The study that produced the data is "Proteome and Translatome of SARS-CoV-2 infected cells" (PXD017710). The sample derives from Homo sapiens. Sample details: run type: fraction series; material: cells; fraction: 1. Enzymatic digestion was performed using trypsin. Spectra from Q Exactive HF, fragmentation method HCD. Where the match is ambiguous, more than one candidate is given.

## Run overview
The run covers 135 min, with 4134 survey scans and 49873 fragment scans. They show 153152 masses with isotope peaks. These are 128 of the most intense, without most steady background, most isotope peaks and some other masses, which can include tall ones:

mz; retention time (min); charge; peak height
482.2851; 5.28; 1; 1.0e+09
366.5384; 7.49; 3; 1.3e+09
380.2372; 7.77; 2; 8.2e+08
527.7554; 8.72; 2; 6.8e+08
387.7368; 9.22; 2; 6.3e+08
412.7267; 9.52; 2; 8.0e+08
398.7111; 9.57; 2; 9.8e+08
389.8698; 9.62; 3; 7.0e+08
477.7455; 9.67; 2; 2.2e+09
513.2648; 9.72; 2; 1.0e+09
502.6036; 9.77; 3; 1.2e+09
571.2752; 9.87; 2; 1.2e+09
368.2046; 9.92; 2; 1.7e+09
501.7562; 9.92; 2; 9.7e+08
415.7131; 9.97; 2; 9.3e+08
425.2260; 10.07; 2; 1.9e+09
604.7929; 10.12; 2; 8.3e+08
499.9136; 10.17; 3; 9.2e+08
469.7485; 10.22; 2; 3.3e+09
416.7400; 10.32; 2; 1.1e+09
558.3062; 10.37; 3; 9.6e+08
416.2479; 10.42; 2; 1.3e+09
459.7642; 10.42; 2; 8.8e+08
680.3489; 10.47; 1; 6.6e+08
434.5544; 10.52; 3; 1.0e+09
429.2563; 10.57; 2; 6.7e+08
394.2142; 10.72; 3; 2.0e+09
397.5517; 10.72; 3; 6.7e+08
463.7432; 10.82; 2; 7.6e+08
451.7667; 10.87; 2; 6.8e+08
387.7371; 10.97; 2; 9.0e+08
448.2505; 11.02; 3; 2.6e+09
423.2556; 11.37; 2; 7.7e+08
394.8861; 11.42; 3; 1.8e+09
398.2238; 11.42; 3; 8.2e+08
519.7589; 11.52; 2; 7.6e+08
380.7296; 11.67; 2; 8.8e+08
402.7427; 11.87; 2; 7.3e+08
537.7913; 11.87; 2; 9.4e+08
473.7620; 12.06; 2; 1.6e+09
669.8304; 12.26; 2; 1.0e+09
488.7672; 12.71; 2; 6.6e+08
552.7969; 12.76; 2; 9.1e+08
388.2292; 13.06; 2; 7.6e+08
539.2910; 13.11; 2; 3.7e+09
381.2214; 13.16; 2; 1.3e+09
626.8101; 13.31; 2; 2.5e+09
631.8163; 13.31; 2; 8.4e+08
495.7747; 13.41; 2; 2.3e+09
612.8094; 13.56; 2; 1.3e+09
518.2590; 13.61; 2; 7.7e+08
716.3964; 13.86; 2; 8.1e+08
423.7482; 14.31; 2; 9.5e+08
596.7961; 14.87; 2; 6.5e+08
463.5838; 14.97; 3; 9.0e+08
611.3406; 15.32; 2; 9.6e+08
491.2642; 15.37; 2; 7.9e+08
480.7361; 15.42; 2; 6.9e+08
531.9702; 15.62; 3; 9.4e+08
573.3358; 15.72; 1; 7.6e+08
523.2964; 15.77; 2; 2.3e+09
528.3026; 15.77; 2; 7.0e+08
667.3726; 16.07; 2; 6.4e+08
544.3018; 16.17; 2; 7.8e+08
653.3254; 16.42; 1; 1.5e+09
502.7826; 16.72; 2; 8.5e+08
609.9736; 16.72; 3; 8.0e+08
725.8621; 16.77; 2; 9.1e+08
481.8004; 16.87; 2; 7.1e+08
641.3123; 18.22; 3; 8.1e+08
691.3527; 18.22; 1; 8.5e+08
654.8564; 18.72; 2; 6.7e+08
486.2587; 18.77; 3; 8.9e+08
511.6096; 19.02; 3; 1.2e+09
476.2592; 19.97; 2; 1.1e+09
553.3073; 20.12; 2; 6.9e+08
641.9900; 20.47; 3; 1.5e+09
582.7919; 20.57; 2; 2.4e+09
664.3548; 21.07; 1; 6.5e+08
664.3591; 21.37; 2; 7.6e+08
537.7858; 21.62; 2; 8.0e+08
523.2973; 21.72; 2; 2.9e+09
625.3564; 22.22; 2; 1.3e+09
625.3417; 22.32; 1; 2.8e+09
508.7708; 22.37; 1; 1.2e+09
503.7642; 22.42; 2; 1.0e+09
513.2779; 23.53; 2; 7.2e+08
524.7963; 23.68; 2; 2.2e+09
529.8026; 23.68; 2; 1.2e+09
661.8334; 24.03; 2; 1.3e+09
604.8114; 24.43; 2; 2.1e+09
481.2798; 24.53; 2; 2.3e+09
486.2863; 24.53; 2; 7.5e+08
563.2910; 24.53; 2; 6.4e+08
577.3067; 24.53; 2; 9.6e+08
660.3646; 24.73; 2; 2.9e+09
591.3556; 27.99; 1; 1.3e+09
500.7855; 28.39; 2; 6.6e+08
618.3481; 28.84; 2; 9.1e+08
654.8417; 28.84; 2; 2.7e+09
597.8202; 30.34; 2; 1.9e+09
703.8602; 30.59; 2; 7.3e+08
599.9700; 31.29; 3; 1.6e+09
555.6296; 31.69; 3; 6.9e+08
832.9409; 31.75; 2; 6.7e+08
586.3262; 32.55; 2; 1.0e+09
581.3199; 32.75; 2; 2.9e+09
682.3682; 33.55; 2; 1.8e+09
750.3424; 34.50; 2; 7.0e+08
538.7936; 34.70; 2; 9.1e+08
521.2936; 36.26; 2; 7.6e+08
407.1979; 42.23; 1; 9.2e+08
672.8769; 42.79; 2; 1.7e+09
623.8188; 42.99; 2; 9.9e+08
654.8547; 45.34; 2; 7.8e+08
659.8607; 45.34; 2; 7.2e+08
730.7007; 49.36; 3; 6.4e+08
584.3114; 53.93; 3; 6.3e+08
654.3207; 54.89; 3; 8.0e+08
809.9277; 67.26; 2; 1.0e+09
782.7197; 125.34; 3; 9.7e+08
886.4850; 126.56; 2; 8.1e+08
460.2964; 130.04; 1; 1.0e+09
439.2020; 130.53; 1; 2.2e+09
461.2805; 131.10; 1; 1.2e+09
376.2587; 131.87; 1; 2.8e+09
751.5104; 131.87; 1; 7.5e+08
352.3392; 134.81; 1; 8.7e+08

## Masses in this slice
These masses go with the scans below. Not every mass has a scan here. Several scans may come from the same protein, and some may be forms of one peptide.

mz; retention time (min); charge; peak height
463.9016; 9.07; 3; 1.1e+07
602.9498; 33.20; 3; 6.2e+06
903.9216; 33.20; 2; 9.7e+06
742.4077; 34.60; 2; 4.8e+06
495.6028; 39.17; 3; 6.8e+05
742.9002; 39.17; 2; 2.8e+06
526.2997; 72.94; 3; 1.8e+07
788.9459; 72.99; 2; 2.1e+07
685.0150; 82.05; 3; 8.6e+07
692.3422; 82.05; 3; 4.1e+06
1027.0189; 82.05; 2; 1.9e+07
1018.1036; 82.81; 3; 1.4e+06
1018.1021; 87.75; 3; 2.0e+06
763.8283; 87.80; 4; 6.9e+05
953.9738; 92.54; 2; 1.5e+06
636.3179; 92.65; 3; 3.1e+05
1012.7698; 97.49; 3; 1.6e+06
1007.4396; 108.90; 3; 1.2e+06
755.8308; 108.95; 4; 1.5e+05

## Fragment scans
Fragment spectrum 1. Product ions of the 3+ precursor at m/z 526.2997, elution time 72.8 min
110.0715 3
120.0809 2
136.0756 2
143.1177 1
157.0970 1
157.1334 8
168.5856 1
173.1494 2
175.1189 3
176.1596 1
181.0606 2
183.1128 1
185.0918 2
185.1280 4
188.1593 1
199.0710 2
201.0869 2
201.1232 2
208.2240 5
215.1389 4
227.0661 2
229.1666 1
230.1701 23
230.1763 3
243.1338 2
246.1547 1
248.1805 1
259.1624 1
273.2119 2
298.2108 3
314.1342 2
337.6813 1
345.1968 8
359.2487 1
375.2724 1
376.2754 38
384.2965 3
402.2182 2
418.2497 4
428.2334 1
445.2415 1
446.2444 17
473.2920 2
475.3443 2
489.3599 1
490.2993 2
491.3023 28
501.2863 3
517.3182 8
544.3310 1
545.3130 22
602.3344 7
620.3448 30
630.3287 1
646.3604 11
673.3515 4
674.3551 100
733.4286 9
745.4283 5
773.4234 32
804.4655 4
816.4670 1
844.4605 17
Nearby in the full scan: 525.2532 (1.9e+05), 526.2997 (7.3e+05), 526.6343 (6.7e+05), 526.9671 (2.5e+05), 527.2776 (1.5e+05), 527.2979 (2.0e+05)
Peptide: [+229.1629]-DTVEVALEDK[+229.1629]
Confidence in the match: firm, 99%
Other candidates: none
Explained peaks: internal AL-CO = 157.1334; internal TV-H2O = 183.1128; internal AL = 185.1280; internal TV = 201.1232; internal LE-CO = 215.1389; intact tag = 230.1701; internal LE = 243.1338; y2++ = 246.1547; b1+ = 345.1968; y1-NH3+ = 359.2487; y1+ = 376.2754; a2+ = 418.2497; b2-H2O+ = 428.2334; b2+ = 446.2444; y2-H2O+ = 473.2920; y2+ = 491.3023; a3+ = 517.3182; b3+ = 545.3130; y3-H2O+ = 602.3344; y3+ = 620.3448; a4+ = 646.3604; b4+ = 674.3551; y4+ = 733.4286; a5+ = 745.4283; b5+ = 773.4234; y5+ = 804.4655; a6+ = 816.4670; b6+ = 844.4605

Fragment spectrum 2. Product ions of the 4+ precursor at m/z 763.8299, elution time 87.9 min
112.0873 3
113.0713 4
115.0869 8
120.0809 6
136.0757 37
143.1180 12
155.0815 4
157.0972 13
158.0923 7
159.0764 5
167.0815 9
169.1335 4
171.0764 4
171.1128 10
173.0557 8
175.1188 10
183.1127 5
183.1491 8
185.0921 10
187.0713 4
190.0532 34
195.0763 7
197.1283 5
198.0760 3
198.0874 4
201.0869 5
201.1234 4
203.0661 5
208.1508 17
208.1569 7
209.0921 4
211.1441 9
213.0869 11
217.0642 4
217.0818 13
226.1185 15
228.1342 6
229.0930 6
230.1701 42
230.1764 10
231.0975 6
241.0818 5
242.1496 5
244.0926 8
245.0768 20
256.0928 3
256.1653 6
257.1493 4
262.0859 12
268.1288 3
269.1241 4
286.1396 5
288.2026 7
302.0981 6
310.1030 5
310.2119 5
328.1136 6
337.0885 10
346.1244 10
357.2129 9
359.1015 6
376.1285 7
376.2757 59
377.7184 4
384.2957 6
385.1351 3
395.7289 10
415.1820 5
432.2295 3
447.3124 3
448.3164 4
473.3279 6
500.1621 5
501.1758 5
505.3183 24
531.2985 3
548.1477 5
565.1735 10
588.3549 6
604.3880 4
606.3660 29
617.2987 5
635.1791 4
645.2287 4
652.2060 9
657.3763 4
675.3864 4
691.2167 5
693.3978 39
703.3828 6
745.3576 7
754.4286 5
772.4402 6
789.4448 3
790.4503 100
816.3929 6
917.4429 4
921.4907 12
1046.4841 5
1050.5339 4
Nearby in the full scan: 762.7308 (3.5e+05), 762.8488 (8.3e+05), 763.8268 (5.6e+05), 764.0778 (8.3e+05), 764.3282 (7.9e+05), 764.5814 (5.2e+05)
Peptide: [+42.0106]-M[+15.9949]M[+15.9949]NNSGYSDAGLGLGDETDEMPSTEK[+229.1629]
Confidence in the match: good, 90%
Other candidates: none
Explained peaks: imm(Y) = 136.0757; internal GL-CO = 143.1180; internal PS-CO = 157.0972; internal DA-CO = 159.0764; internal PS-H2O = 167.0815; internal GL = 171.1128; internal GD = 173.0557; internal PS = 185.0921; internal DA = 187.0713; b1+ = 190.0532; internal SD = 203.0661; internal ET-H2O = 213.0869; internal TD = 217.0818; internal GLG = 228.1342; internal NN = 229.0930; intact tag = 230.1701; internal ET = 231.0975; internal AGL = 242.1496; internal DAG = 244.0926; internal DE = 245.0768; internal M[+15.9949]N = 262.0859; internal LGD = 286.1396; internal GDE = 302.0981; internal DET-H2O = 328.1136; b2+ = 337.0885; internal DET = 346.1244; internal M[+15.9949]NN = 376.1285; y1+ = 376.2757; y5++ = 395.7289; internal LGDE = 415.1820; b4-CH4SO+ = 501.1758; y2+ = 505.3183; b4-NH3+ = 548.1477; b4+ = 565.1735; y3-H2O+ = 588.3549; y3+ = 606.3660; b5-NH3+ = 635.1791; b6-CH4SO+ = 645.2287; b5+ = 652.2060; y4-H2O+ = 675.3864; b6-H2O+ = 691.2167; y4+ = 693.3978; y5-H2O+ = 772.4402; y5+ = 790.4503; y15-NH3++ = 917.4429; y6+ = 921.4907; y7+ = 1050.5339

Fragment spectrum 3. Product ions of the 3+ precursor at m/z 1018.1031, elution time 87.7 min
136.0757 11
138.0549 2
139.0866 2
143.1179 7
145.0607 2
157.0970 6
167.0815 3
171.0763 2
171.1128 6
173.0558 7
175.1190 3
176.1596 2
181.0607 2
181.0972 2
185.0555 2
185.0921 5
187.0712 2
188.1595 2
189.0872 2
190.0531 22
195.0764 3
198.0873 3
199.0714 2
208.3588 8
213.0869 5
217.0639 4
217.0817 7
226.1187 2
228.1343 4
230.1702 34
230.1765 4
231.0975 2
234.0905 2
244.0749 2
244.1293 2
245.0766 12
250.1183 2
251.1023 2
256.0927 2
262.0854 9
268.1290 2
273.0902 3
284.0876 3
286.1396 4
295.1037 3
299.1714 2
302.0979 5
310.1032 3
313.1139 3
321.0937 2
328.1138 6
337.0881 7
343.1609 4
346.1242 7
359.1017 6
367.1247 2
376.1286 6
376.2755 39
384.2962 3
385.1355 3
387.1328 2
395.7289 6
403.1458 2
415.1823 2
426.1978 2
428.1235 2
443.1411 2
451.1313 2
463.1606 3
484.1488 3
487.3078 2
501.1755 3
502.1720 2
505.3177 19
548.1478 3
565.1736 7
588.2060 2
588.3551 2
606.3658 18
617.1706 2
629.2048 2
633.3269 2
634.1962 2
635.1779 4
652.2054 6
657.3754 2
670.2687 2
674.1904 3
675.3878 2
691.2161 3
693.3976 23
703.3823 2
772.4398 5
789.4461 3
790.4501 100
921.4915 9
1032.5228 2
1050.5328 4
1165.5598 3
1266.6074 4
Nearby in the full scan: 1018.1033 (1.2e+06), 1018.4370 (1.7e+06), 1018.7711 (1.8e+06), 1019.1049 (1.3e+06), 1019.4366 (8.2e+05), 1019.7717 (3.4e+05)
Same neutral mass as scan 2, at another charge and at about the same time. The peaks in common include scan 2's y1+, y2+, y3+, y4+, y5+, y5++, y6+ and y7+.
Peptide: [+42.0106]-M[+15.9949]M[+15.9949]NNSGYSDAGLGLGDETDEMPSTEK[+229.1629]
Confidence in the match: firm, 99%
Other candidates: none
Explained peaks: imm(Y) = 136.0757; internal GL-CO = 143.1179; internal SG = 145.0607; internal PS-CO = 157.0970; internal PS-H2O = 167.0815; internal ST-H2O = 171.0763; internal GL = 171.1128; internal GD = 173.0558; internal PS = 185.0921; internal DA = 187.0712; internal ST = 189.0872; b1+ = 190.0531; internal TD-H2O = 199.0714; internal ET-H2O = 213.0869; internal TD = 217.0817; internal GLG = 228.1343; intact tag = 230.1702; internal ET = 231.0975; internal M[+15.9949]N-CO = 234.0905; internal DE = 245.0766; internal YS = 251.1023; internal M[+15.9949]N = 262.0854; b2-CH4SO+ = 273.0902; internal GDE-H2O = 284.0876; internal LGD = 286.1396; internal AGLG = 299.1714; internal GDE = 302.0979; internal DET-H2O = 328.1138; b2+ = 337.0881; internal GLGD = 343.1609; internal DET = 346.1242; internal M[+15.9949]NN = 376.1286; y1+ = 376.2755; b3-CH4SO+ = 387.1328; y5++ = 395.7289; internal GDET = 403.1458; internal LGDE = 415.1823; b3+ = 451.1313; internal M[+15.9949]NNS = 463.1606; y2-H2O+ = 487.3078; b4-CH4SO+ = 501.1755; y2+ = 505.3177; b4-NH3+ = 548.1478; b4+ = 565.1736; b5-CH4SO+ = 588.2060; y3-H2O+ = 588.3551; y3+ = 606.3658; b5-H2O+ = 634.1962; b5-NH3+ = 635.1779; b5+ = 652.2054; y4-H2O+ = 675.3878; b6-H2O+ = 691.2161; y4+ = 693.3976; y5-H2O+ = 772.4398; y5+ = 790.4501; y6+ = 921.4915; y7-H2O+ = 1032.5228; y7+ = 1050.5328; y8+ = 1165.5598; y9+ = 1266.6074

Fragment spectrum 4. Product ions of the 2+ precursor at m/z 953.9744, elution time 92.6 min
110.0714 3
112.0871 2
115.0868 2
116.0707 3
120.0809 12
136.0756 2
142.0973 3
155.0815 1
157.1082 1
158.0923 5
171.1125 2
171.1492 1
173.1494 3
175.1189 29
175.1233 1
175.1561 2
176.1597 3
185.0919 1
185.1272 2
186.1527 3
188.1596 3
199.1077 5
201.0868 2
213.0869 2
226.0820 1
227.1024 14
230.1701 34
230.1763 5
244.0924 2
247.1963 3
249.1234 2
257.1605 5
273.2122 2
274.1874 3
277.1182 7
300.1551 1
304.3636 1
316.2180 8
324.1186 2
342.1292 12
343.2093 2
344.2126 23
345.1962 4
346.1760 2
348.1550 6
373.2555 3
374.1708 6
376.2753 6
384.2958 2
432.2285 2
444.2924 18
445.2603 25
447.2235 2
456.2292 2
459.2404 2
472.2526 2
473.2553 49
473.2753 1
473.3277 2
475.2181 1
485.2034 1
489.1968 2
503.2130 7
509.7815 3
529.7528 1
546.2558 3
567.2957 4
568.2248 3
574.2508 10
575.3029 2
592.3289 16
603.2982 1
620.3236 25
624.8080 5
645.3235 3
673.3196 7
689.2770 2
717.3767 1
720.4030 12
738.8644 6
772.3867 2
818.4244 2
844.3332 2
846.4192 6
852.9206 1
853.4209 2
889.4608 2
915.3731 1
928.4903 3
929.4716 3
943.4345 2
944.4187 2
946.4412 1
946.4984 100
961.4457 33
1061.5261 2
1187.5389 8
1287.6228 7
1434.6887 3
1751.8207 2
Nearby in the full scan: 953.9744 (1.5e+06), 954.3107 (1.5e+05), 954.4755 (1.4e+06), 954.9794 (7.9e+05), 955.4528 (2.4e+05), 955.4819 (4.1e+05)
Peptide: [+229.1629]-NEFPEDPEFEAVVR
Confidence in the match: firm, 99%
Other candidates: none
Explained peaks: imm(R-NH3) = 112.0871; imm(F) = 120.0809; y1-H2O+ = 157.1082; y1-NH3+ = 158.0923; internal AV = 171.1125; y1+ = 175.1189; internal DP-CO = 185.0919; internal PE-CO = 199.1077; internal EA = 201.0868; internal DP = 213.0869; internal PE = 227.1024; intact tag = 230.1701; internal EF-CO = 249.1234; y2-NH3+ = 257.1605; y2+ = 274.1874; internal EF = 277.1182; internal EAV = 300.1551; a1+ = 316.2180; internal PED-H2O = 324.1186; internal PED = 342.1292; b1+ = 344.2126; internal FEA = 348.1550; y3+ = 373.2555; internal EFP = 374.1708; y4+ = 444.2924; a2+ = 445.2603; internal FEAV = 447.2235; b2-NH3+ = 456.2292; b2+ = 473.2553; internal FPED = 489.1968; internal EFPE = 503.2130; internal PEDPE = 568.2248; internal PEFEA = 574.2508; a3+ = 592.3289; b3-NH3+ = 603.2982; b3+ = 620.3236; internal PEFEAV = 673.3196; b4+ = 717.3767; y6+ = 720.4030; a5+ = 818.4244; b5+ = 846.4192; y8-H2O+ = 928.4903; y8-NH3+ = 929.4716; b6-H2O+ = 943.4345; b6-NH3+ = 944.4187; y8+ = 946.4984; b6+ = 961.4457; y9+ = 1061.5261; b8+ = 1187.5389; y11+ = 1287.6228; y12+ = 1434.6887

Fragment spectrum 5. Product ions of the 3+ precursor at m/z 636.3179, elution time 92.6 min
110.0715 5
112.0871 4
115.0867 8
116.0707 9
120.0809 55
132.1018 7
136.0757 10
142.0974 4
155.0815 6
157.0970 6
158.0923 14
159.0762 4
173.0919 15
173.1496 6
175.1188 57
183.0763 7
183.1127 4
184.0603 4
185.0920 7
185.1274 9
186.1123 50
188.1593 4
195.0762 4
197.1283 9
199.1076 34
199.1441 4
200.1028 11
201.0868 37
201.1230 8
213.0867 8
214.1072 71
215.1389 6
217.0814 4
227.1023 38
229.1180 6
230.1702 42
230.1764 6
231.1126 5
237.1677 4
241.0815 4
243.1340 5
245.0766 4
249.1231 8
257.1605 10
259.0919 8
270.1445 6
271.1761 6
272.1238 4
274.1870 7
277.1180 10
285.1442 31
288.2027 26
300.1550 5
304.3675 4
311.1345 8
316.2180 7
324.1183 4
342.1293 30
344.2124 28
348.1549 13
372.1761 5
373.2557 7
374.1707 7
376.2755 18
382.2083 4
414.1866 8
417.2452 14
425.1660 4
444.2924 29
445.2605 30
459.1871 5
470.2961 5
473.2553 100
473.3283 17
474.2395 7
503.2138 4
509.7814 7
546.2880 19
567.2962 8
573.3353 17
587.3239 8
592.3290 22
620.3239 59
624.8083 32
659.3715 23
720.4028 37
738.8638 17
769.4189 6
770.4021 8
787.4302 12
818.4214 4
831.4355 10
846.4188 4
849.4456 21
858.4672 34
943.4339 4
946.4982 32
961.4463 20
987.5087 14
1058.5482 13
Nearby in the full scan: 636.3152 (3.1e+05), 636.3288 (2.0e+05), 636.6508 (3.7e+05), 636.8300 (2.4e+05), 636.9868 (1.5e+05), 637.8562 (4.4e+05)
The same neutral mass as scan 4, in a different charge state and at about the same time. The peaks in common include that scan's b5+, b6+, y1+, y2+, y3+, y4+, y6+ and y8+.
Peptide: [+229.1629]-NEFPEDPEFEAVVR
Confidence in the match: firm, 99%
Other candidates: none
Explained peaks: imm(R-NH3) = 112.0871; imm(F) = 120.0809; y1-NH3+ = 158.0923; y1+ = 175.1188; intact tag = 230.1702; y2-NH3+ = 257.1605; y2+ = 274.1870; internal EAV = 300.1550; a1+ = 316.2180; internal PED-H2O = 324.1183; internal PED = 342.1293; b1+ = 344.2124; internal FEA = 348.1549; y3+ = 373.2557; internal EFP = 374.1707; y4+ = 444.2924; a2+ = 445.2605; b2+ = 473.2553; internal EFPE = 503.2138; y5+ = 573.3353; a3+ = 592.3290; b3+ = 620.3239; y6+ = 720.4028; a5+ = 818.4214; y7-H2O+ = 831.4355; b5+ = 846.4188; y7+ = 849.4456; b6-H2O+ = 943.4339; y8+ = 946.4982; b6+ = 961.4463

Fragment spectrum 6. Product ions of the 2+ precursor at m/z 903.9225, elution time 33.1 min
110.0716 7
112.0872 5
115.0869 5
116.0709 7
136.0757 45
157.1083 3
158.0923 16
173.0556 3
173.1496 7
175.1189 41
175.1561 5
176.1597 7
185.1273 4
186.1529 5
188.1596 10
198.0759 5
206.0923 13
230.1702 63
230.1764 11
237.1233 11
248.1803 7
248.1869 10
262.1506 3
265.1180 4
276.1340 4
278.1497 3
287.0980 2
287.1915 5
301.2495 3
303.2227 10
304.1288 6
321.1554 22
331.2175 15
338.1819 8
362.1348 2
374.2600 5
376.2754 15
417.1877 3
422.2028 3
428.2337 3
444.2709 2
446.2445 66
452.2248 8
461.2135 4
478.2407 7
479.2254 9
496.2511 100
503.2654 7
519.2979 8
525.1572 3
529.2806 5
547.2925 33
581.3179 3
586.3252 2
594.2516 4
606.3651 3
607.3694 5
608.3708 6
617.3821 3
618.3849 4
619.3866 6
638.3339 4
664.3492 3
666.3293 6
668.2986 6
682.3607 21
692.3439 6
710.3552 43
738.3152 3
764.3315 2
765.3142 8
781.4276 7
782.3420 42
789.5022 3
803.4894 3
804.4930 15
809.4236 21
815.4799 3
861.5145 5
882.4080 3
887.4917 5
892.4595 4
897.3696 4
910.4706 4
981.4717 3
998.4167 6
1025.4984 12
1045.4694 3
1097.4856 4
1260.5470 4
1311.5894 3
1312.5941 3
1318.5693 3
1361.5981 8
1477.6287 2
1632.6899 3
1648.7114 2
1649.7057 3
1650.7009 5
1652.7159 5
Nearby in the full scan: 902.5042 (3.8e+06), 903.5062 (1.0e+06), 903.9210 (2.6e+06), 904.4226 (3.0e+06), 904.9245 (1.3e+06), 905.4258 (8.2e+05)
Peptide: [+229.1629]-TDTYVTDNGDGTYR
Confidence in the match: firm, 99%
Other candidates: none
Explained peaks: imm(R-NH3) = 112.0872; imm(Y) = 136.0757; y1-H2O+ = 157.1083; y1-NH3+ = 158.0923; internal GD = 173.0556; y1+ = 175.1189; intact tag = 230.1702; internal TY-CO = 237.1233; internal TY = 265.1180; internal DNG = 287.0980; a1+ = 303.2227; y2-NH3+ = 321.1554; b1+ = 331.2175; y2+ = 338.1819; y3-NH3+ = 422.2028; b2-H2O+ = 428.2337; b2+ = 446.2445; y4-H2O+ = 478.2407; y4-NH3+ = 479.2254; y4+ = 496.2511; a3+ = 519.2979; b3-H2O+ = 529.2806; b3+ = 547.2925; y5-NH3+ = 594.2516; y6+ = 668.2986; a4+ = 682.3607; b4-H2O+ = 692.3439; b4+ = 710.3552; y7-H2O+ = 764.3315; y7-NH3+ = 765.3142; a5+ = 781.4276; y7+ = 782.3420; b5+ = 809.4236; b6-H2O+ = 892.4595; y8+ = 897.3696; b6+ = 910.4706; y9+ = 998.4167; b7+ = 1025.4984; y10+ = 1097.4856; y11+ = 1260.5470; b10+ = 1311.5894; b10+ M+1 = 1312.5941; y12+ = 1361.5981

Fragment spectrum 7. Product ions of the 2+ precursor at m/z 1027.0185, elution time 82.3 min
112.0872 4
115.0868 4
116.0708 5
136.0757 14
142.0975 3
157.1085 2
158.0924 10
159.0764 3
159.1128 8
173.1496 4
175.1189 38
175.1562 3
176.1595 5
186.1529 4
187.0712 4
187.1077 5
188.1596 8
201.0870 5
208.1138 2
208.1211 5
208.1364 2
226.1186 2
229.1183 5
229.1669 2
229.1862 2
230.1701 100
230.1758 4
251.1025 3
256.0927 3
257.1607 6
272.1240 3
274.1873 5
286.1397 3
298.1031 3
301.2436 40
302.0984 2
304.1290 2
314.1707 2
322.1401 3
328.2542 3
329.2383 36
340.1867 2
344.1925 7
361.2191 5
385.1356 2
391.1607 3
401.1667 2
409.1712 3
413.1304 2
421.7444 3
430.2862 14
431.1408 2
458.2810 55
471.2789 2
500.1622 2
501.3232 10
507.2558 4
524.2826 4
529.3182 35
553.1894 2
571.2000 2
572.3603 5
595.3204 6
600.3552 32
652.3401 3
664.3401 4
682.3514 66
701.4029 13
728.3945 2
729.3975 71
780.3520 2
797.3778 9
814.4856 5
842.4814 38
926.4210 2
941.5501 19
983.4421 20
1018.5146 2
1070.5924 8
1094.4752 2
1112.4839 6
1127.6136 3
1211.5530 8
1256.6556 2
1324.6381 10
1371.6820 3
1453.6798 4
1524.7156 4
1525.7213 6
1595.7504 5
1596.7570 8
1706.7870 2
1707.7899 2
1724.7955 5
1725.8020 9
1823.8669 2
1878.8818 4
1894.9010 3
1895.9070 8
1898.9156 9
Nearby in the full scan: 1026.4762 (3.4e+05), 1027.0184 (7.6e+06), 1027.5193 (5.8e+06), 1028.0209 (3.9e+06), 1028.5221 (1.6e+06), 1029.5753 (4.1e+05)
Peptide: [+229.1629]-VEAAEIVEGEDSAYSVR
Confidence in the match: firm, 99%
Other candidates: none
Explained peaks: imm(R-NH3) = 112.0872; imm(Y) = 136.0757; y1-H2O+ = 157.1085; y1-NH3+ = 158.0924; internal SA = 159.0764; internal SV-CO = 159.1128; y1+ = 175.1189; internal EG = 187.0712; internal SV = 187.1077; internal EA = 201.0870; internal VE = 229.1183; intact tag = 230.1701; internal YS = 251.1025; y2-NH3+ = 257.1607; internal EAA = 272.1240; y2+ = 274.1873; internal VEG = 286.1397; a1+ = 301.2436; internal GED = 302.0984; internal SAY-H2O = 304.1290; internal AEI = 314.1707; internal SAY = 322.1401; b1+ = 329.2383; y3-NH3+ = 344.1925; y3+ = 361.2191; internal EAAE = 401.1667; internal SAYS = 409.1712; a2+ = 430.2862; internal EGED = 431.1408; b2+ = 458.2810; a3+ = 501.3232; y4-NH3+ = 507.2558; y4+ = 524.2826; b3+ = 529.3182; a4+ = 572.3603; y5+ = 595.3204; b4+ = 600.3552; y6-H2O+ = 664.3401; y6+ = 682.3514; a5+ = 701.4029; b5+ = 729.3975; y7-NH3+ = 780.3520; y7+ = 797.3778; a6+ = 814.4856; b6+ = 842.4814; y8+ = 926.4210; b7+ = 941.5501; y9+ = 983.4421; b8+ = 1070.5924; y10-H2O+ = 1094.4752; y10+ = 1112.4839; b9+ = 1127.6136; y11+ = 1211.5530; b10+ = 1256.6556; y12+ = 1324.6381; b11+ = 1371.6820; y13+ = 1453.6798; y14+ = 1524.7156; y14+ M+1 = 1525.7213; y15+ = 1595.7504; y15+ M+1 = 1596.7570; y16-H2O+ = 1706.7870; y16-H2O+ M+1 = 1707.7899; y16+ = 1724.7955; y16+ M+1 = 1725.8020

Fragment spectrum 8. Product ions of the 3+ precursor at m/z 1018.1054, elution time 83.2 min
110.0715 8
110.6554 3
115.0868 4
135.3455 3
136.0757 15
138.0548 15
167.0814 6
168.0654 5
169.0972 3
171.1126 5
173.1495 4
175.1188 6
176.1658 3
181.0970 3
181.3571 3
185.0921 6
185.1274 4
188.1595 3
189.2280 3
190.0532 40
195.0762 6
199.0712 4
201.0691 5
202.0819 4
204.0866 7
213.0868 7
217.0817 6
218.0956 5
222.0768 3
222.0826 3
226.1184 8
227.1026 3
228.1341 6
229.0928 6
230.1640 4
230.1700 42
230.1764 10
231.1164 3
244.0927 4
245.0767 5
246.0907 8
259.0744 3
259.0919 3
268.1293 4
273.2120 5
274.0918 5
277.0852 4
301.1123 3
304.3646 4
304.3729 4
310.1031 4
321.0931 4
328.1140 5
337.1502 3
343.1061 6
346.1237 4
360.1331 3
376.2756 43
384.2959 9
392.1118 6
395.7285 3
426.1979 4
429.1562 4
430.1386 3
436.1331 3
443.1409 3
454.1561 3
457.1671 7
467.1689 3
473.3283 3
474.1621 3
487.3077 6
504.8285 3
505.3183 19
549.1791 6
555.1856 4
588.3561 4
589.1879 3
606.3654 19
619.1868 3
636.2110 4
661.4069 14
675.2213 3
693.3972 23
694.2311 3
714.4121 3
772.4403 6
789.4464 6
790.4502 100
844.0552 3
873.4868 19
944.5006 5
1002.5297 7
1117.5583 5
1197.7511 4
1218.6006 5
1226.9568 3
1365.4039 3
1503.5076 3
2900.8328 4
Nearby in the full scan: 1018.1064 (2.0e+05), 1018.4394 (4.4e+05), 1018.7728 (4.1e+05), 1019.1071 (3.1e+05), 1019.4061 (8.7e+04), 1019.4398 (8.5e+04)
Same neutral mass as scan 2, at another charge, but 5 min earlier. A modification may sit on another residue here, which would move the fragments between the two sites. Shared peaks include that scan's b1+, y1+, y2+, y3+, y4+, y5+ and y5++.
Peptide: [+42.0106]-M[+15.9949]MNNSGYSDAGLGLGDETDEM[+15.9949]PSTEK[+229.1629]
Confidence in the match: fair, 80%
Other candidates: [+42.0106]-MM[+15.9949]NNSGYSDAGLGLGDETDEM[+15.9949]PSTEK[+229.1629] (speculative, 10%)
Localization is not certain.
Explained peaks, taking the likeliest candidate: imm(Y) = 136.0757; b1+ = 190.0532; internal GLG = 228.1341; intact tag = 230.1700; internal DAG = 244.0927; b2+ = 321.0931; internal DET-H2O = 328.1140; internal DET = 346.1237; internal MNN = 360.1331; y1+ = 376.2756; internal DEM[+15.9949] = 392.1118; y5++ = 395.7285; y2-H2O+ = 487.3077; y2+ = 505.3183; b4+ = 549.1791; y3-H2O+ = 588.3561; y3+ = 606.3654; b5-NH3+ = 619.1868; b5+ = 636.2110; b6-H2O+ = 675.2213; y4+ = 693.3972; y5-H2O+ = 772.4403; y5+ = 790.4502; y6-CH4SO+ = 873.4868; y7-CH4SO+ = 1002.5297; y8-CH4SO+ = 1117.5583; y9-CH4SO+ = 1218.6006

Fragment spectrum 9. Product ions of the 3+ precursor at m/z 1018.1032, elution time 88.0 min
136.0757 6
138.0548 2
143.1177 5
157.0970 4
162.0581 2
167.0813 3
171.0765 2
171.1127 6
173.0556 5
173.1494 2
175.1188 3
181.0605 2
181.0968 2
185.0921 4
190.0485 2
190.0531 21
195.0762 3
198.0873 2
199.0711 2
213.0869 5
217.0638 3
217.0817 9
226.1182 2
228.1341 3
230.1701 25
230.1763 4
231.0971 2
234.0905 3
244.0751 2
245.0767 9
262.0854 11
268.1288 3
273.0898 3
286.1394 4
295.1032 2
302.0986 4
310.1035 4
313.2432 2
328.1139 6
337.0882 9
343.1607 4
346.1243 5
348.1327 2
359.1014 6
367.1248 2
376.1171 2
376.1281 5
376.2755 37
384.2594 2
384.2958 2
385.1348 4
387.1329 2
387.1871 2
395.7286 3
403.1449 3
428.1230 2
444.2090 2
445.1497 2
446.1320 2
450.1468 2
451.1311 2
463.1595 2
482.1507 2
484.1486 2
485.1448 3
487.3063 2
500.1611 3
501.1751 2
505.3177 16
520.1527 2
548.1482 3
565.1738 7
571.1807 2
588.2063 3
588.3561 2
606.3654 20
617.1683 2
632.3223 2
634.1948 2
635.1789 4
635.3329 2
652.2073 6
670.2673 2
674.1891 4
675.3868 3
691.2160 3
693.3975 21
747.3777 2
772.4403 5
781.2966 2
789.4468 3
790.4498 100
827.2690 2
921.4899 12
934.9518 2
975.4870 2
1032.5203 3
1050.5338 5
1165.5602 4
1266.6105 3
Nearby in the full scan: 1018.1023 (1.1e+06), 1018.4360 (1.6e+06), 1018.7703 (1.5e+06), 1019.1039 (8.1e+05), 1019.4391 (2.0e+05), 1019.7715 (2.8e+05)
The same precursor as scan 3 and at about the same time. Recurring here: scan 3's y3+, y4+, y5+, y5++, y6+, y7+, y8+ and y9+.
Peptide: [+42.0106]-M[+15.9949]M[+15.9949]NNSGYSDAGLGLGDETDEMPSTEK[+229.1629]
Confidence in the match: firm, 99%
Other candidates: none
Explained peaks: imm(Y) = 136.0757; internal GL-CO = 143.1177; internal PS-CO = 157.0970; a1+ = 162.0581; internal PS-H2O = 167.0813; internal GL = 171.1127; internal GD = 173.0556; internal PS = 185.0921; b1+ = 190.0531; internal TD-H2O = 199.0711; internal ET-H2O = 213.0869; internal TD = 217.0817; internal GLG = 228.1341; intact tag = 230.1701; internal ET = 231.0971; internal M[+15.9949]N-CO = 234.0905; internal DE = 245.0767; internal M[+15.9949]N = 262.0854; b2-CH4SO+ = 273.0898; internal LGD = 286.1394; internal GDE = 302.0986; internal DET-H2O = 328.1139; b2+ = 337.0882; internal GLGD = 343.1607; internal DET = 346.1243; internal DEM = 376.1171; internal M[+15.9949]NN = 376.1281; y1+ = 376.2755; b3-CH4SO+ = 387.1329; y5++ = 395.7286; internal GDET = 403.1449; b3+ = 451.1311; internal M[+15.9949]NNS = 463.1595; y2-H2O+ = 487.3063; b4-CH4SO+ = 501.1751; y2+ = 505.3177; b4-NH3+ = 548.1482; b4+ = 565.1738; b5-CH4SO+ = 588.2063; y3-H2O+ = 588.3561; y3+ = 606.3654; b5-H2O+ = 634.1948; b5-NH3+ = 635.1789; b5+ = 652.2073; y4-H2O+ = 675.3868; b6-H2O+ = 691.2160; y4+ = 693.3975; y5-H2O+ = 772.4403; y5+ = 790.4498; y6+ = 921.4899; y7-H2O+ = 1032.5203; y7+ = 1050.5338; y8+ = 1165.5602; y9+ = 1266.6105

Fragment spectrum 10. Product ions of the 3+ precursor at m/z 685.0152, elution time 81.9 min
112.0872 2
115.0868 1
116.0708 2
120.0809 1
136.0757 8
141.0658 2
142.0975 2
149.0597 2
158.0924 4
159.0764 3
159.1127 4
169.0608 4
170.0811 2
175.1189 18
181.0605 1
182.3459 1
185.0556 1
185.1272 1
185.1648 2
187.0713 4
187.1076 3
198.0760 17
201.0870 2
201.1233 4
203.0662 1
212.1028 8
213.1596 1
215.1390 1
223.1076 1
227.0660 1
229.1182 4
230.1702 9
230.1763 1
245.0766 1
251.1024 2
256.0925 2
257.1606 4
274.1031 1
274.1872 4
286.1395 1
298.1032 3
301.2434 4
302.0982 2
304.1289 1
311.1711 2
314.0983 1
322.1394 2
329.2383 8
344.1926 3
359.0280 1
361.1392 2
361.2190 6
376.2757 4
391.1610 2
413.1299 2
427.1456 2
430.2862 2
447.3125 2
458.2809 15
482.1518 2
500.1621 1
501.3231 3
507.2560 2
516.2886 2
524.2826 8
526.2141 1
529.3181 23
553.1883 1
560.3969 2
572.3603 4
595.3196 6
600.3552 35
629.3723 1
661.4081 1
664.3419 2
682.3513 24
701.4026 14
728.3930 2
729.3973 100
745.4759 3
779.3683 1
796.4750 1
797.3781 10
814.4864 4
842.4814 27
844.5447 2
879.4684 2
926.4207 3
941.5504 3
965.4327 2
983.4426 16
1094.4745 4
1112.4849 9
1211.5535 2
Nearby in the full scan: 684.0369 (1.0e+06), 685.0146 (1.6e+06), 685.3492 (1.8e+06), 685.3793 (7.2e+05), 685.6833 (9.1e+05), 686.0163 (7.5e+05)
The same neutral mass as scan 7, at another charge and at about the same time. The peaks in common include that scan's y4+, y5+, y6+, y7+, y8+, y9+, y10+ and y11+.
Peptide: [+229.1629]-VEAAEIVEGEDSAYSVR
Confidence in the match: firm, 99%
Other candidates: none
Explained peaks: imm(R-NH3) = 112.0872; imm(Y) = 136.0757; internal SA-H2O = 141.0658; y1-NH3+ = 158.0924; internal SA = 159.0764; internal SV-CO = 159.1127; internal EG-H2O = 169.0608; y1+ = 175.1189; internal DS-H2O = 185.0556; internal IV-CO = 185.1648; internal EG = 187.0713; internal SV = 187.1076; internal EA = 201.0870; internal VE-CO = 201.1233; internal DS = 203.0662; internal IV = 213.1596; internal YS-CO = 223.1076; internal ED-H2O = 227.0660; internal VE = 229.1182; intact tag = 230.1702; internal ED = 245.0766; internal YS = 251.1024; internal DSA-H2O = 256.0925; y2-NH3+ = 257.1606; internal DSA = 274.1031; y2+ = 274.1872; internal VEG = 286.1395; a1+ = 301.2434; internal GED = 302.0982; internal SAY-H2O = 304.1289; internal SAY = 322.1394; b1+ = 329.2383; y3-NH3+ = 344.1926; y3+ = 361.2190; a2+ = 430.2862; b2+ = 458.2809; a3+ = 501.3231; y4-NH3+ = 507.2560; y4+ = 524.2826; b3+ = 529.3181; a4+ = 572.3603; y5+ = 595.3196; b4+ = 600.3552; y6-H2O+ = 664.3419; y6+ = 682.3513; a5+ = 701.4026; b5+ = 729.3973; y7-H2O+ = 779.3683; y7+ = 797.3781; a6+ = 814.4864; b6+ = 842.4814; y8+ = 926.4207; b7+ = 941.5504; y9-H2O+ = 965.4327; y9+ = 983.4426; y10-H2O+ = 1094.4745; y10+ = 1112.4849; y11+ = 1211.5535

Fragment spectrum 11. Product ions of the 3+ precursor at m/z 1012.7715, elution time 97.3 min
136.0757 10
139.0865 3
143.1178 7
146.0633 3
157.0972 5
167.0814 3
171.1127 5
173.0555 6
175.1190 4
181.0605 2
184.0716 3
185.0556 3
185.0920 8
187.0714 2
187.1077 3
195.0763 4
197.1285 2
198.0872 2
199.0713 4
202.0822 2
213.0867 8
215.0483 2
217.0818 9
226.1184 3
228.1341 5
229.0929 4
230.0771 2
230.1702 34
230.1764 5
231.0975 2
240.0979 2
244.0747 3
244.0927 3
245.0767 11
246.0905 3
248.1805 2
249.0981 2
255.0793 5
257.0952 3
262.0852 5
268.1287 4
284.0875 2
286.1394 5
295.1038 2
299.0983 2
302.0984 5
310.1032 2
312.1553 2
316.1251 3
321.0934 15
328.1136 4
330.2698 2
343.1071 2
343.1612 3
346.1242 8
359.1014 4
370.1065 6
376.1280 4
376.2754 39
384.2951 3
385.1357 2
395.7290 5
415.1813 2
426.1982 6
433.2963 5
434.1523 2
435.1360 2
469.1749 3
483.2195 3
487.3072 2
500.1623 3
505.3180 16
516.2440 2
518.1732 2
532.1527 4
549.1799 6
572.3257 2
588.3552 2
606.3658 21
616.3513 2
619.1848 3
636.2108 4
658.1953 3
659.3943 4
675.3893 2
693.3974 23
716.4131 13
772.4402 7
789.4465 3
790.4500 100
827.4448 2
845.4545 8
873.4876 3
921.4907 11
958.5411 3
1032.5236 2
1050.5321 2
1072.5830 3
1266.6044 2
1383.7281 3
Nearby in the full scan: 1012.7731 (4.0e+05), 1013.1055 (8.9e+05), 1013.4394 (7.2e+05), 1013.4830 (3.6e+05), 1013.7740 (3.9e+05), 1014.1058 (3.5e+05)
Against scan 3, this peptide measures about 15.99 Da lighter. The peaks in common include that scan's y2+, y3+, y4+, y5+, y5++, y6+, y7+ and y9+. Moved by the same mass: scan 3's b2+ to 321.0934, b3+ to 435.1360, b4+ to 549.1799, b5+ to 636.2108.
Peptide: [+42.0106]-MM[+15.9949]NNSGYSDAGLGLGDETDEMPSTEK[+229.1629]
Confidence in the match: tentative, 50%
Other candidates: [+42.0106]-M[+15.9949]MNNSGYSDAGLGLGDETDEMPSTEK[+229.1629] (tentative, 40%)
Localization is not certain.
Explained peaks, taking the likeliest candidate: imm(Y) = 136.0757; internal GL-CO = 143.1178; a1+ = 146.0633; internal PS-CO = 157.0972; internal PS-H2O = 167.0814; internal GL = 171.1127; internal GD = 173.0555; internal NS-H2O = 184.0716; internal PS = 185.0920; internal DA = 187.0714; internal TD-H2O = 199.0713; internal NS = 202.0822; internal ET-H2O = 213.0867; internal TD = 217.0818; internal GLG = 228.1341; internal NN = 229.0929; intact tag = 230.1702; internal ET = 231.0975; internal DAG = 244.0927; internal DE = 245.0767; b2-CH4SO+ = 257.0952; internal M[+15.9949]N = 262.0852; internal GDE-H2O = 284.0875; internal LGD = 286.1394; internal GDE = 302.0984; internal NNS = 316.1251; b2+ = 321.0934; internal DET-H2O = 328.1136; internal GLGD = 343.1612; internal DET = 346.1242; internal M[+15.9949]NN = 376.1280; y1+ = 376.2754; y5++ = 395.7290; internal LGDE = 415.1813; b3+ = 435.1360; y2-H2O+ = 487.3072; y2+ = 505.3180; b4-NH3+ = 532.1527; b4+ = 549.1799; y3-H2O+ = 588.3552; y3+ = 606.3658; b5-NH3+ = 619.1848; b5+ = 636.2108; y4-H2O+ = 675.3893; y4+ = 693.3974; y5-H2O+ = 772.4402; y5+ = 790.4500; y6+ = 921.4907; y7-H2O+ = 1032.5236; y7+ = 1050.5321; y9+ = 1266.6044

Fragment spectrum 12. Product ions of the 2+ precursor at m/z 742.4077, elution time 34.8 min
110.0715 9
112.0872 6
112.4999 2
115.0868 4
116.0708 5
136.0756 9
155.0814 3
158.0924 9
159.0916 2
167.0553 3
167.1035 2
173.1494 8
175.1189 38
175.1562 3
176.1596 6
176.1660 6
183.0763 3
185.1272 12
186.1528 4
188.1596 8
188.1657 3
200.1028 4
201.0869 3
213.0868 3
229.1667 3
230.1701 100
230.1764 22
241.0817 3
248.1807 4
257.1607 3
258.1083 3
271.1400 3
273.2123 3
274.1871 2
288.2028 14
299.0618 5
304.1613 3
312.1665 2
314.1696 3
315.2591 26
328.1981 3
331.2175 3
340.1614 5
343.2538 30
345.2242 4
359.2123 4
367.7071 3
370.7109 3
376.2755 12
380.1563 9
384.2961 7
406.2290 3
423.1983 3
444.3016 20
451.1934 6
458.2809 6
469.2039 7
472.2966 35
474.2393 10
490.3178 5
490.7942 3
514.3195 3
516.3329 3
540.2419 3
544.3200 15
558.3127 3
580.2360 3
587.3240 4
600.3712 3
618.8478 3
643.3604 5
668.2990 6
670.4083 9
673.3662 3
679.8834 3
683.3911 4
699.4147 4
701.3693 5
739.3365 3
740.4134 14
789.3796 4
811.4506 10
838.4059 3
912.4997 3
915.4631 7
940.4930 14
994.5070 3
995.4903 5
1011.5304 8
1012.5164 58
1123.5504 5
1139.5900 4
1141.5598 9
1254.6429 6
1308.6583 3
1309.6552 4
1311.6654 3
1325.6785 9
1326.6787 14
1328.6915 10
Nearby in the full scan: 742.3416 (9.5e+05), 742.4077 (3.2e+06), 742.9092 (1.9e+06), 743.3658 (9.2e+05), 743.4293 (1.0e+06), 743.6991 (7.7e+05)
Peptide: [+229.1629]-LEPGGGAEAQAVR
Confidence in the match: firm, 99%
Other candidates: none
Explained peaks: imm(R-NH3) = 112.0872; internal PG = 155.0814; y1-NH3+ = 158.0924; y1+ = 175.1189; internal AE-H2O = 183.0763; internal AQ = 200.1028; internal AE = 201.0869; intact tag = 230.1701; y2-NH3+ = 257.1607; internal GAE = 258.1083; internal AQA = 271.1400; y2+ = 274.1871; a1+ = 315.2591; y3-NH3+ = 328.1981; internal PGGGA = 340.1614; b1+ = 343.2538; y3+ = 345.2242; a2+ = 444.3016; internal PGGGAE = 469.2039; b2+ = 472.2966; y5+ = 544.3200; y6+ = 673.3662; b5+ = 683.3911; b6+ = 740.4134; b7+ = 811.4506; a8+ = 912.4997; y10+ = 915.4631; b8+ = 940.4930; y11-H2O+ = 994.5070; y11-NH3+ = 995.4903; b9+ = 1011.5304; y11+ = 1012.5164; y12-H2O+ = 1123.5504; b10+ = 1139.5900; y12+ = 1141.5598

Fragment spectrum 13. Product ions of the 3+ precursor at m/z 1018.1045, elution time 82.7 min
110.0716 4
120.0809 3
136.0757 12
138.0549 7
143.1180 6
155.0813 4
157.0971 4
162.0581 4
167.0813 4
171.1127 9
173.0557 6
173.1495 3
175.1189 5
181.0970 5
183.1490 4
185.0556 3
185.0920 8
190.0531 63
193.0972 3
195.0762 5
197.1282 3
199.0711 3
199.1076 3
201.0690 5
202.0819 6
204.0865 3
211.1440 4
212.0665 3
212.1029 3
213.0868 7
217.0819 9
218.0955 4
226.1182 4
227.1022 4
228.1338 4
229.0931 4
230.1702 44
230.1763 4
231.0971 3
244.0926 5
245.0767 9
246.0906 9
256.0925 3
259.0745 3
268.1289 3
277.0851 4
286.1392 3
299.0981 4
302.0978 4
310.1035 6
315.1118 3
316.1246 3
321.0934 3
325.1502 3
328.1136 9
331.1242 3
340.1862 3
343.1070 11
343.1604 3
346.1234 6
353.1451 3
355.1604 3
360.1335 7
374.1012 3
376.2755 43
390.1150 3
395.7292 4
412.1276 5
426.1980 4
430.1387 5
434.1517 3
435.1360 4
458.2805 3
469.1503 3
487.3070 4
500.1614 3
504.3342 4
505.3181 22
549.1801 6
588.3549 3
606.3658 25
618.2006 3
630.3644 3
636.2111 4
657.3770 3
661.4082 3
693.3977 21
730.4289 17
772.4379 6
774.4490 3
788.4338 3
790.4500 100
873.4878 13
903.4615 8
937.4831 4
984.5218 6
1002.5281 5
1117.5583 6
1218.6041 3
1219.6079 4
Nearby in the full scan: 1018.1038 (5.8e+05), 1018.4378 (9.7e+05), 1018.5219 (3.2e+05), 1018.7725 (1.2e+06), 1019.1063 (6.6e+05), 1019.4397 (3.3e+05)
The same neutral mass as scan 2, at another charge, but 5 min earlier. A modification may sit on another residue here, which would move the fragments between the two sites. Recurring here: scan 2's b1+, y1+, y2+, y3+, y4+, y5+ and y5++.
Peptide: [+42.0106]-M[+15.9949]MNNSGYSDAGLGLGDETDEM[+15.9949]PSTEK[+229.1629]
Confidence in the match: fair, 80%
Other candidates: [+42.0106]-MM[+15.9949]NNSGYSDAGLGLGDETDEM[+15.9949]PSTEK[+229.1629] (speculative, 10%)
Localization is not certain.
Explained peaks, taking the likeliest candidate: imm(Y) = 136.0757; internal GL-CO = 143.1180; internal PS-CO = 157.0971; a1+ = 162.0581; internal PS-H2O = 167.0813; internal GL = 171.1127; internal GD = 173.0557; internal PS = 185.0920; b1+ = 190.0531; internal TD-H2O = 199.0711; internal NS = 202.0819; internal ET-H2O = 213.0868; internal TD = 217.0819; internal MN-CO = 218.0955; internal GLG = 228.1338; internal NN = 229.0931; intact tag = 230.1702; internal ET = 231.0971; internal DAG = 244.0926; internal DE = 245.0767; internal MN = 246.0906; internal EM[+15.9949]-H2O = 259.0745; internal EM[+15.9949] = 277.0851; internal LGD = 286.1392; internal GDE = 302.0978; internal NNS = 316.1246; b2+ = 321.0934; internal DET-H2O = 328.1136; internal SDAG = 331.1242; internal GLGD = 343.1604; internal DET = 346.1234; internal MNN = 360.1335; y1+ = 376.2755; y5++ = 395.7292; b3+ = 435.1360; y2-H2O+ = 487.3070; y2+ = 505.3181; b4+ = 549.1801; y3-H2O+ = 588.3549; y3+ = 606.3658; b5-H2O+ = 618.2006; b5+ = 636.2111; y4+ = 693.3977; y5-H2O+ = 772.4379; y5+ = 790.4500; y6-CH4SO+ = 873.4878; y6+ = 937.4831; y7-CH4SO+ = 1002.5281; y8-CH4SO+ = 1117.5583; y9-CH4SO+ = 1218.6041; y9-CH4SO+ M+1 = 1219.6079

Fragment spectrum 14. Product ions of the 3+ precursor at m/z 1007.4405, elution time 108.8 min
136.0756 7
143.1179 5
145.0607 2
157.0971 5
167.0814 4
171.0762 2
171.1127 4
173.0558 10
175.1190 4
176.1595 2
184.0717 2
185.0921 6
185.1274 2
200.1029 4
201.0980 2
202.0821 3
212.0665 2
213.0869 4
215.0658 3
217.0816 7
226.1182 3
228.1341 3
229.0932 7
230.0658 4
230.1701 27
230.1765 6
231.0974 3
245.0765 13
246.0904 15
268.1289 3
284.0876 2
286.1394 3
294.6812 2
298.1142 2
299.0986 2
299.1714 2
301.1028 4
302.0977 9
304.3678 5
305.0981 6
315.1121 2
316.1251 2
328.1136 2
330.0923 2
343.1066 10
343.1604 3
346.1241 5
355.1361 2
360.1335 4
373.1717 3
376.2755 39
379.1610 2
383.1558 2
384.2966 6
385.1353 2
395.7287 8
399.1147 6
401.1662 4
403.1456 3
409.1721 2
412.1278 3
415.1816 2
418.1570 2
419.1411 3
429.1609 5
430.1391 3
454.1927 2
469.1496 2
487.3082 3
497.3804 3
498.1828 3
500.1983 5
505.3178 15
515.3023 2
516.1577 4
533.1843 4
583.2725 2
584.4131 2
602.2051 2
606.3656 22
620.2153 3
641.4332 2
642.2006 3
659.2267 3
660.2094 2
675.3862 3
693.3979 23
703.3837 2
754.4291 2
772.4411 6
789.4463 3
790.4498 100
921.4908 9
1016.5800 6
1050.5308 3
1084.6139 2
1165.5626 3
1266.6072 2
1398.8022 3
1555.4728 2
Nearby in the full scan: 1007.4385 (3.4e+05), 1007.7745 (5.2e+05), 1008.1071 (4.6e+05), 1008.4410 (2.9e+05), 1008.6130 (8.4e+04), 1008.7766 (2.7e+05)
Compared with scan 3, the neutral mass is about 31.99 Da lighter. Recurring here: scan 3's y3+, y4+, y5+, y5++, y6+, y7+, y8+ and y9+. Moved by the same mass: scan 3's b2+ to 305.0981, b3+ to 419.1411, b4+ to 533.1843, b5+ to 620.2153.
Peptide: [+42.0106]-MMNNSGYSDAGLGLGDETDEMPSTEK[+229.1629]
Confidence in the match: firm, 99%
Other candidates: none
Explained peaks: imm(Y) = 136.0756; internal GL-CO = 143.1179; internal SG = 145.0607; internal PS-CO = 157.0971; internal PS-H2O = 167.0814; internal GL = 171.1127; internal GD = 173.0558; internal NS-H2O = 184.0717; internal PS = 185.0921; internal NN-CO = 201.0980; internal NS = 202.0821; internal ET-H2O = 213.0869; internal TD = 217.0816; internal GLG = 228.1341; internal NN = 229.0932; intact tag = 230.1701; internal ET = 231.0974; internal DE = 245.0765; internal MN = 246.0904; internal GDE-H2O = 284.0876; internal LGD = 286.1394; y3-H2O++ = 294.6812; internal NNS-H2O = 298.1142; internal AGLG = 299.1714; internal GDE = 302.0977; b2+ = 305.0981; internal NNS = 316.1251; internal DET-H2O = 328.1136; internal GLGD = 343.1604; internal DET = 346.1241; internal MNN = 360.1335; y1+ = 376.2755; y5++ = 395.7287; internal GDET = 403.1456; internal LGDE = 415.1816; b3+ = 419.1411; y2-H2O+ = 487.3082; y2+ = 505.3178; b4-NH3+ = 516.1577; b4+ = 533.1843; b5-H2O+ = 602.2051; y3+ = 606.3656; b5+ = 620.2153; b6-H2O+ = 659.2267; b6-NH3+ = 660.2094; y4-H2O+ = 675.3862; y4+ = 693.3979; y5-H2O+ = 772.4411; y5+ = 790.4498; y6+ = 921.4908; y7+ = 1050.5308; y8+ = 1165.5626; y9+ = 1266.6072

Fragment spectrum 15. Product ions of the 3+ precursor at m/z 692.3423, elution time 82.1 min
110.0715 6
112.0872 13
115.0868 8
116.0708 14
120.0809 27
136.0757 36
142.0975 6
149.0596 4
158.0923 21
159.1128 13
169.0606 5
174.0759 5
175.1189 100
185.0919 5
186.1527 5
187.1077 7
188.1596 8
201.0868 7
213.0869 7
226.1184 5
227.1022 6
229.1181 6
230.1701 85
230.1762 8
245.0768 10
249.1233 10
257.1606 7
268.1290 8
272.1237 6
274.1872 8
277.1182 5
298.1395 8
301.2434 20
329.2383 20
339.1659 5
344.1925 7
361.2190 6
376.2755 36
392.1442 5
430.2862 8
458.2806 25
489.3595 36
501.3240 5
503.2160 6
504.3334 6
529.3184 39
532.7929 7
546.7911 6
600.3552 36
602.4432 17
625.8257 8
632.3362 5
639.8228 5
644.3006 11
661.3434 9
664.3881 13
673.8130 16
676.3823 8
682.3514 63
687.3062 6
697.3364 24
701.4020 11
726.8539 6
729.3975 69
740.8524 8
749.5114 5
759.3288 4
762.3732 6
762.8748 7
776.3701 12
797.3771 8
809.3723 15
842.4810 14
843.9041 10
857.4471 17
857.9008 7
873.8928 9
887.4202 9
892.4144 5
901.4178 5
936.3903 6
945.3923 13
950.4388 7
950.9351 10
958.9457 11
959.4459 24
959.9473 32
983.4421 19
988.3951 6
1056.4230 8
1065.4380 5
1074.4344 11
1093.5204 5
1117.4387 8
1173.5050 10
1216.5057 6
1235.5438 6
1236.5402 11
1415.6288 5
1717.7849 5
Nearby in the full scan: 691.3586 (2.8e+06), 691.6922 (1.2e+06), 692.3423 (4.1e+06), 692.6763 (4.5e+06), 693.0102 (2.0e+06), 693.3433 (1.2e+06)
Relative to scan 10, the neutral mass is about 21.98 Da heavier. The peaks in common include that scan's b5+, b6+, y1+, y2+, y3+, y6+, y7+ and y9+.
Peptide: [+229.1629]-VEAAEIVEGEDSAYSVR, carrying a sodium ion in place of a proton (+21.982 Da) at an undetermined site
Confidence in the match: good, 90%
Other candidates: none
Explained peaks: imm(R-NH3) = 112.0872; imm(Y) = 136.0757; y1-NH3+ = 158.0923; internal SV-CO = 159.1128; y1+ = 175.1189; internal SV = 187.1077; internal EA = 201.0868; intact tag = 230.1701; internal ED = 245.0768; y2-NH3+ = 257.1606; internal EAA = 272.1237; y2+ = 274.1872; a1+ = 301.2434; b1+ = 329.2383; y3-NH3+ = 344.1925; y3+ = 361.2190; a2+ = 430.2862; b2+ = 458.2806; a3+ = 501.3240; b3+ = 529.3184; b4+ = 600.3552; y12++ = 673.8130; y6+ = 682.3514; a5+ = 701.4020; b5+ = 729.3975; y7+ = 797.3771; y15++ = 809.3723; b6+ = 842.4810; y16++ = 873.8928; y9+ = 983.4421; y10-NH3+ = 1117.4387; y11-NH3+ = 1216.5057

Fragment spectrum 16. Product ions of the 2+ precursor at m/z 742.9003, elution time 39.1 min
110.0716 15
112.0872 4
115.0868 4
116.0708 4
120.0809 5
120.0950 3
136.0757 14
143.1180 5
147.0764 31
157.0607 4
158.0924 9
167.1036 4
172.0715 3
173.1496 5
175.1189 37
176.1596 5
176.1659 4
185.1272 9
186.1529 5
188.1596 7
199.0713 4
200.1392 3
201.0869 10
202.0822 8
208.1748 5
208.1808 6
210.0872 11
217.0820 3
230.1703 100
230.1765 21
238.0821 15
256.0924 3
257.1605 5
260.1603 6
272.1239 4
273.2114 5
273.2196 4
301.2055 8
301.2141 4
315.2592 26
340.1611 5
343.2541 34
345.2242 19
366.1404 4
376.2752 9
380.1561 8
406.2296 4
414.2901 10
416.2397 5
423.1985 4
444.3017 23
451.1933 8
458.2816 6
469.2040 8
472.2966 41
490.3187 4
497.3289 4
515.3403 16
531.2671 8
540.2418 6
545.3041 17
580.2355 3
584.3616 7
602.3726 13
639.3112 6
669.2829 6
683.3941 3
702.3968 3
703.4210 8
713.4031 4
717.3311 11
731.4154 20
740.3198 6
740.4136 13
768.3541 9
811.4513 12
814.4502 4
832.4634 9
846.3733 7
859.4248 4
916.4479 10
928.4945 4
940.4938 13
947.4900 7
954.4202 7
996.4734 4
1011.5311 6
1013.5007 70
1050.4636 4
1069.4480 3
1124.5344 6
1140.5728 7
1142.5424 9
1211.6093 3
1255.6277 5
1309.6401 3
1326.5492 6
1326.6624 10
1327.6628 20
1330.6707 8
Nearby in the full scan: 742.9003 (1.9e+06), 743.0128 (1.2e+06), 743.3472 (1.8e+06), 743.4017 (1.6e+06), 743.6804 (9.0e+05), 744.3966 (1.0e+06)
Relative to scan 12, this peptide measures about 0.99 Da heavier. Recurring here: that scan's b2+, b5+, b6+, b7+, b8+, b9+, y1+ and y3+. Moved by the same mass: scan 12's b10+ to 1140.5728, y5+ to 545.3041, y10+ to 916.4479, y11+ to 1013.5007, y12+ to 1142.5424.
Peptide: [+229.1629]-LEPGGGAEAQ[+0.9840]AVR
Confidence in the match: firm, 99%
Other candidates: none
Explained peaks: imm(R-NH3) = 112.0872; y1-NH3+ = 158.0924; internal GGG = 172.0715; y1+ = 175.1189; intact tag = 230.1703; y2-NH3+ = 257.1605; internal AEA = 272.1239; a1+ = 315.2592; internal PGGGA = 340.1611; b1+ = 343.2541; y3+ = 345.2242; a2+ = 444.3017; internal PGGGAE = 469.2040; b2+ = 472.2966; y5+ = 545.3041; b5+ = 683.3941; b6+ = 740.4136; b7+ = 811.4513; y9+ = 859.4248; y10+ = 916.4479; b8+ = 940.4938; y11-NH3+ = 996.4734; b9+ = 1011.5311; y11+ = 1013.5007; y12-H2O+ = 1124.5344; b10+ = 1140.5728; y12+ = 1142.5424; b11+ = 1211.6093

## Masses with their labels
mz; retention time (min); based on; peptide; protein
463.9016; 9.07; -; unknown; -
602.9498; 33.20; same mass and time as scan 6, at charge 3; [+229.1629]-TDTYVTDNGDGTYR; FLNC
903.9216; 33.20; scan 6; [+229.1629]-TDTYVTDNGDGTYR; FLNC
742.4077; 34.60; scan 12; [+229.1629]-LEPGGGAEAQAVR; FLNC
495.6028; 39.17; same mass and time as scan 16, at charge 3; [+229.1629]-LEPGGGAEAQ[+0.9840]AVR; FLNC
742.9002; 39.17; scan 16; [+229.1629]-LEPGGGAEAQ[+0.9840]AVR; FLNC
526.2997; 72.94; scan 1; [+229.1629]-DTVEVALEDK[+229.1629]; FLNC
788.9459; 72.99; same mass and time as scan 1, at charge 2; [+229.1629]-DTVEVALEDK[+229.1629]; FLNC
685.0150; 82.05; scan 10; [+229.1629]-VEAAEIVEGEDSAYSVR; FLNC
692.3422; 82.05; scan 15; [+229.1629]-VEAAEIVEGEDSAYSVR and a sodium ion in place of a proton (+21.982 Da), position not fixed by the fragments; FLNC
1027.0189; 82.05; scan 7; [+229.1629]-VEAAEIVEGEDSAYSVR; FLNC
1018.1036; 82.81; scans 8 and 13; [+42.0106]-M[+15.9949]MNNSGYSDAGLGLGDETDEM[+15.9949]PSTEK[+229.1629] (site uncertain); FLNC
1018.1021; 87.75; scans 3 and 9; [+42.0106]-M[+15.9949]M[+15.9949]NNSGYSDAGLGLGDETDEMPSTEK[+229.1629]; FLNC
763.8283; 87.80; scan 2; [+42.0106]-M[+15.9949]M[+15.9949]NNSGYSDAGLGLGDETDEMPSTEK[+229.1629]; FLNC
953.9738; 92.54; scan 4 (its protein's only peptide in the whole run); [+229.1629]-NEFPEDPEFEAVVR; PI4K2A (rests on one peptide)
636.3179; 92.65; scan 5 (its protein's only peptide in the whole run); [+229.1629]-NEFPEDPEFEAVVR; PI4K2A (rests on one peptide)
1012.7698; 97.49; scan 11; [+42.0106]-MM[+15.9949]NNSGYSDAGLGLGDETDEMPSTEK[+229.1629] (site uncertain); FLNC
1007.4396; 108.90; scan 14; [+42.0106]-MMNNSGYSDAGLGLGDETDEMPSTEK[+229.1629]; FLNC
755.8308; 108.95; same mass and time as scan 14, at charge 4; [+42.0106]-MMNNSGYSDAGLGLGDETDEMPSTEK[+229.1629]; FLNC

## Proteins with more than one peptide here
- Scans 1, 2, 3, 6, 7, 8, 9, 10, 11, 12, 13, 14, 15 and 16: 5 peptides of Filamin-C (FLNC, Q14315). These scans cover residues 1-26, 422-431, 1015-1027, 1300-1313 and 2261-2277 of its 2725 residues.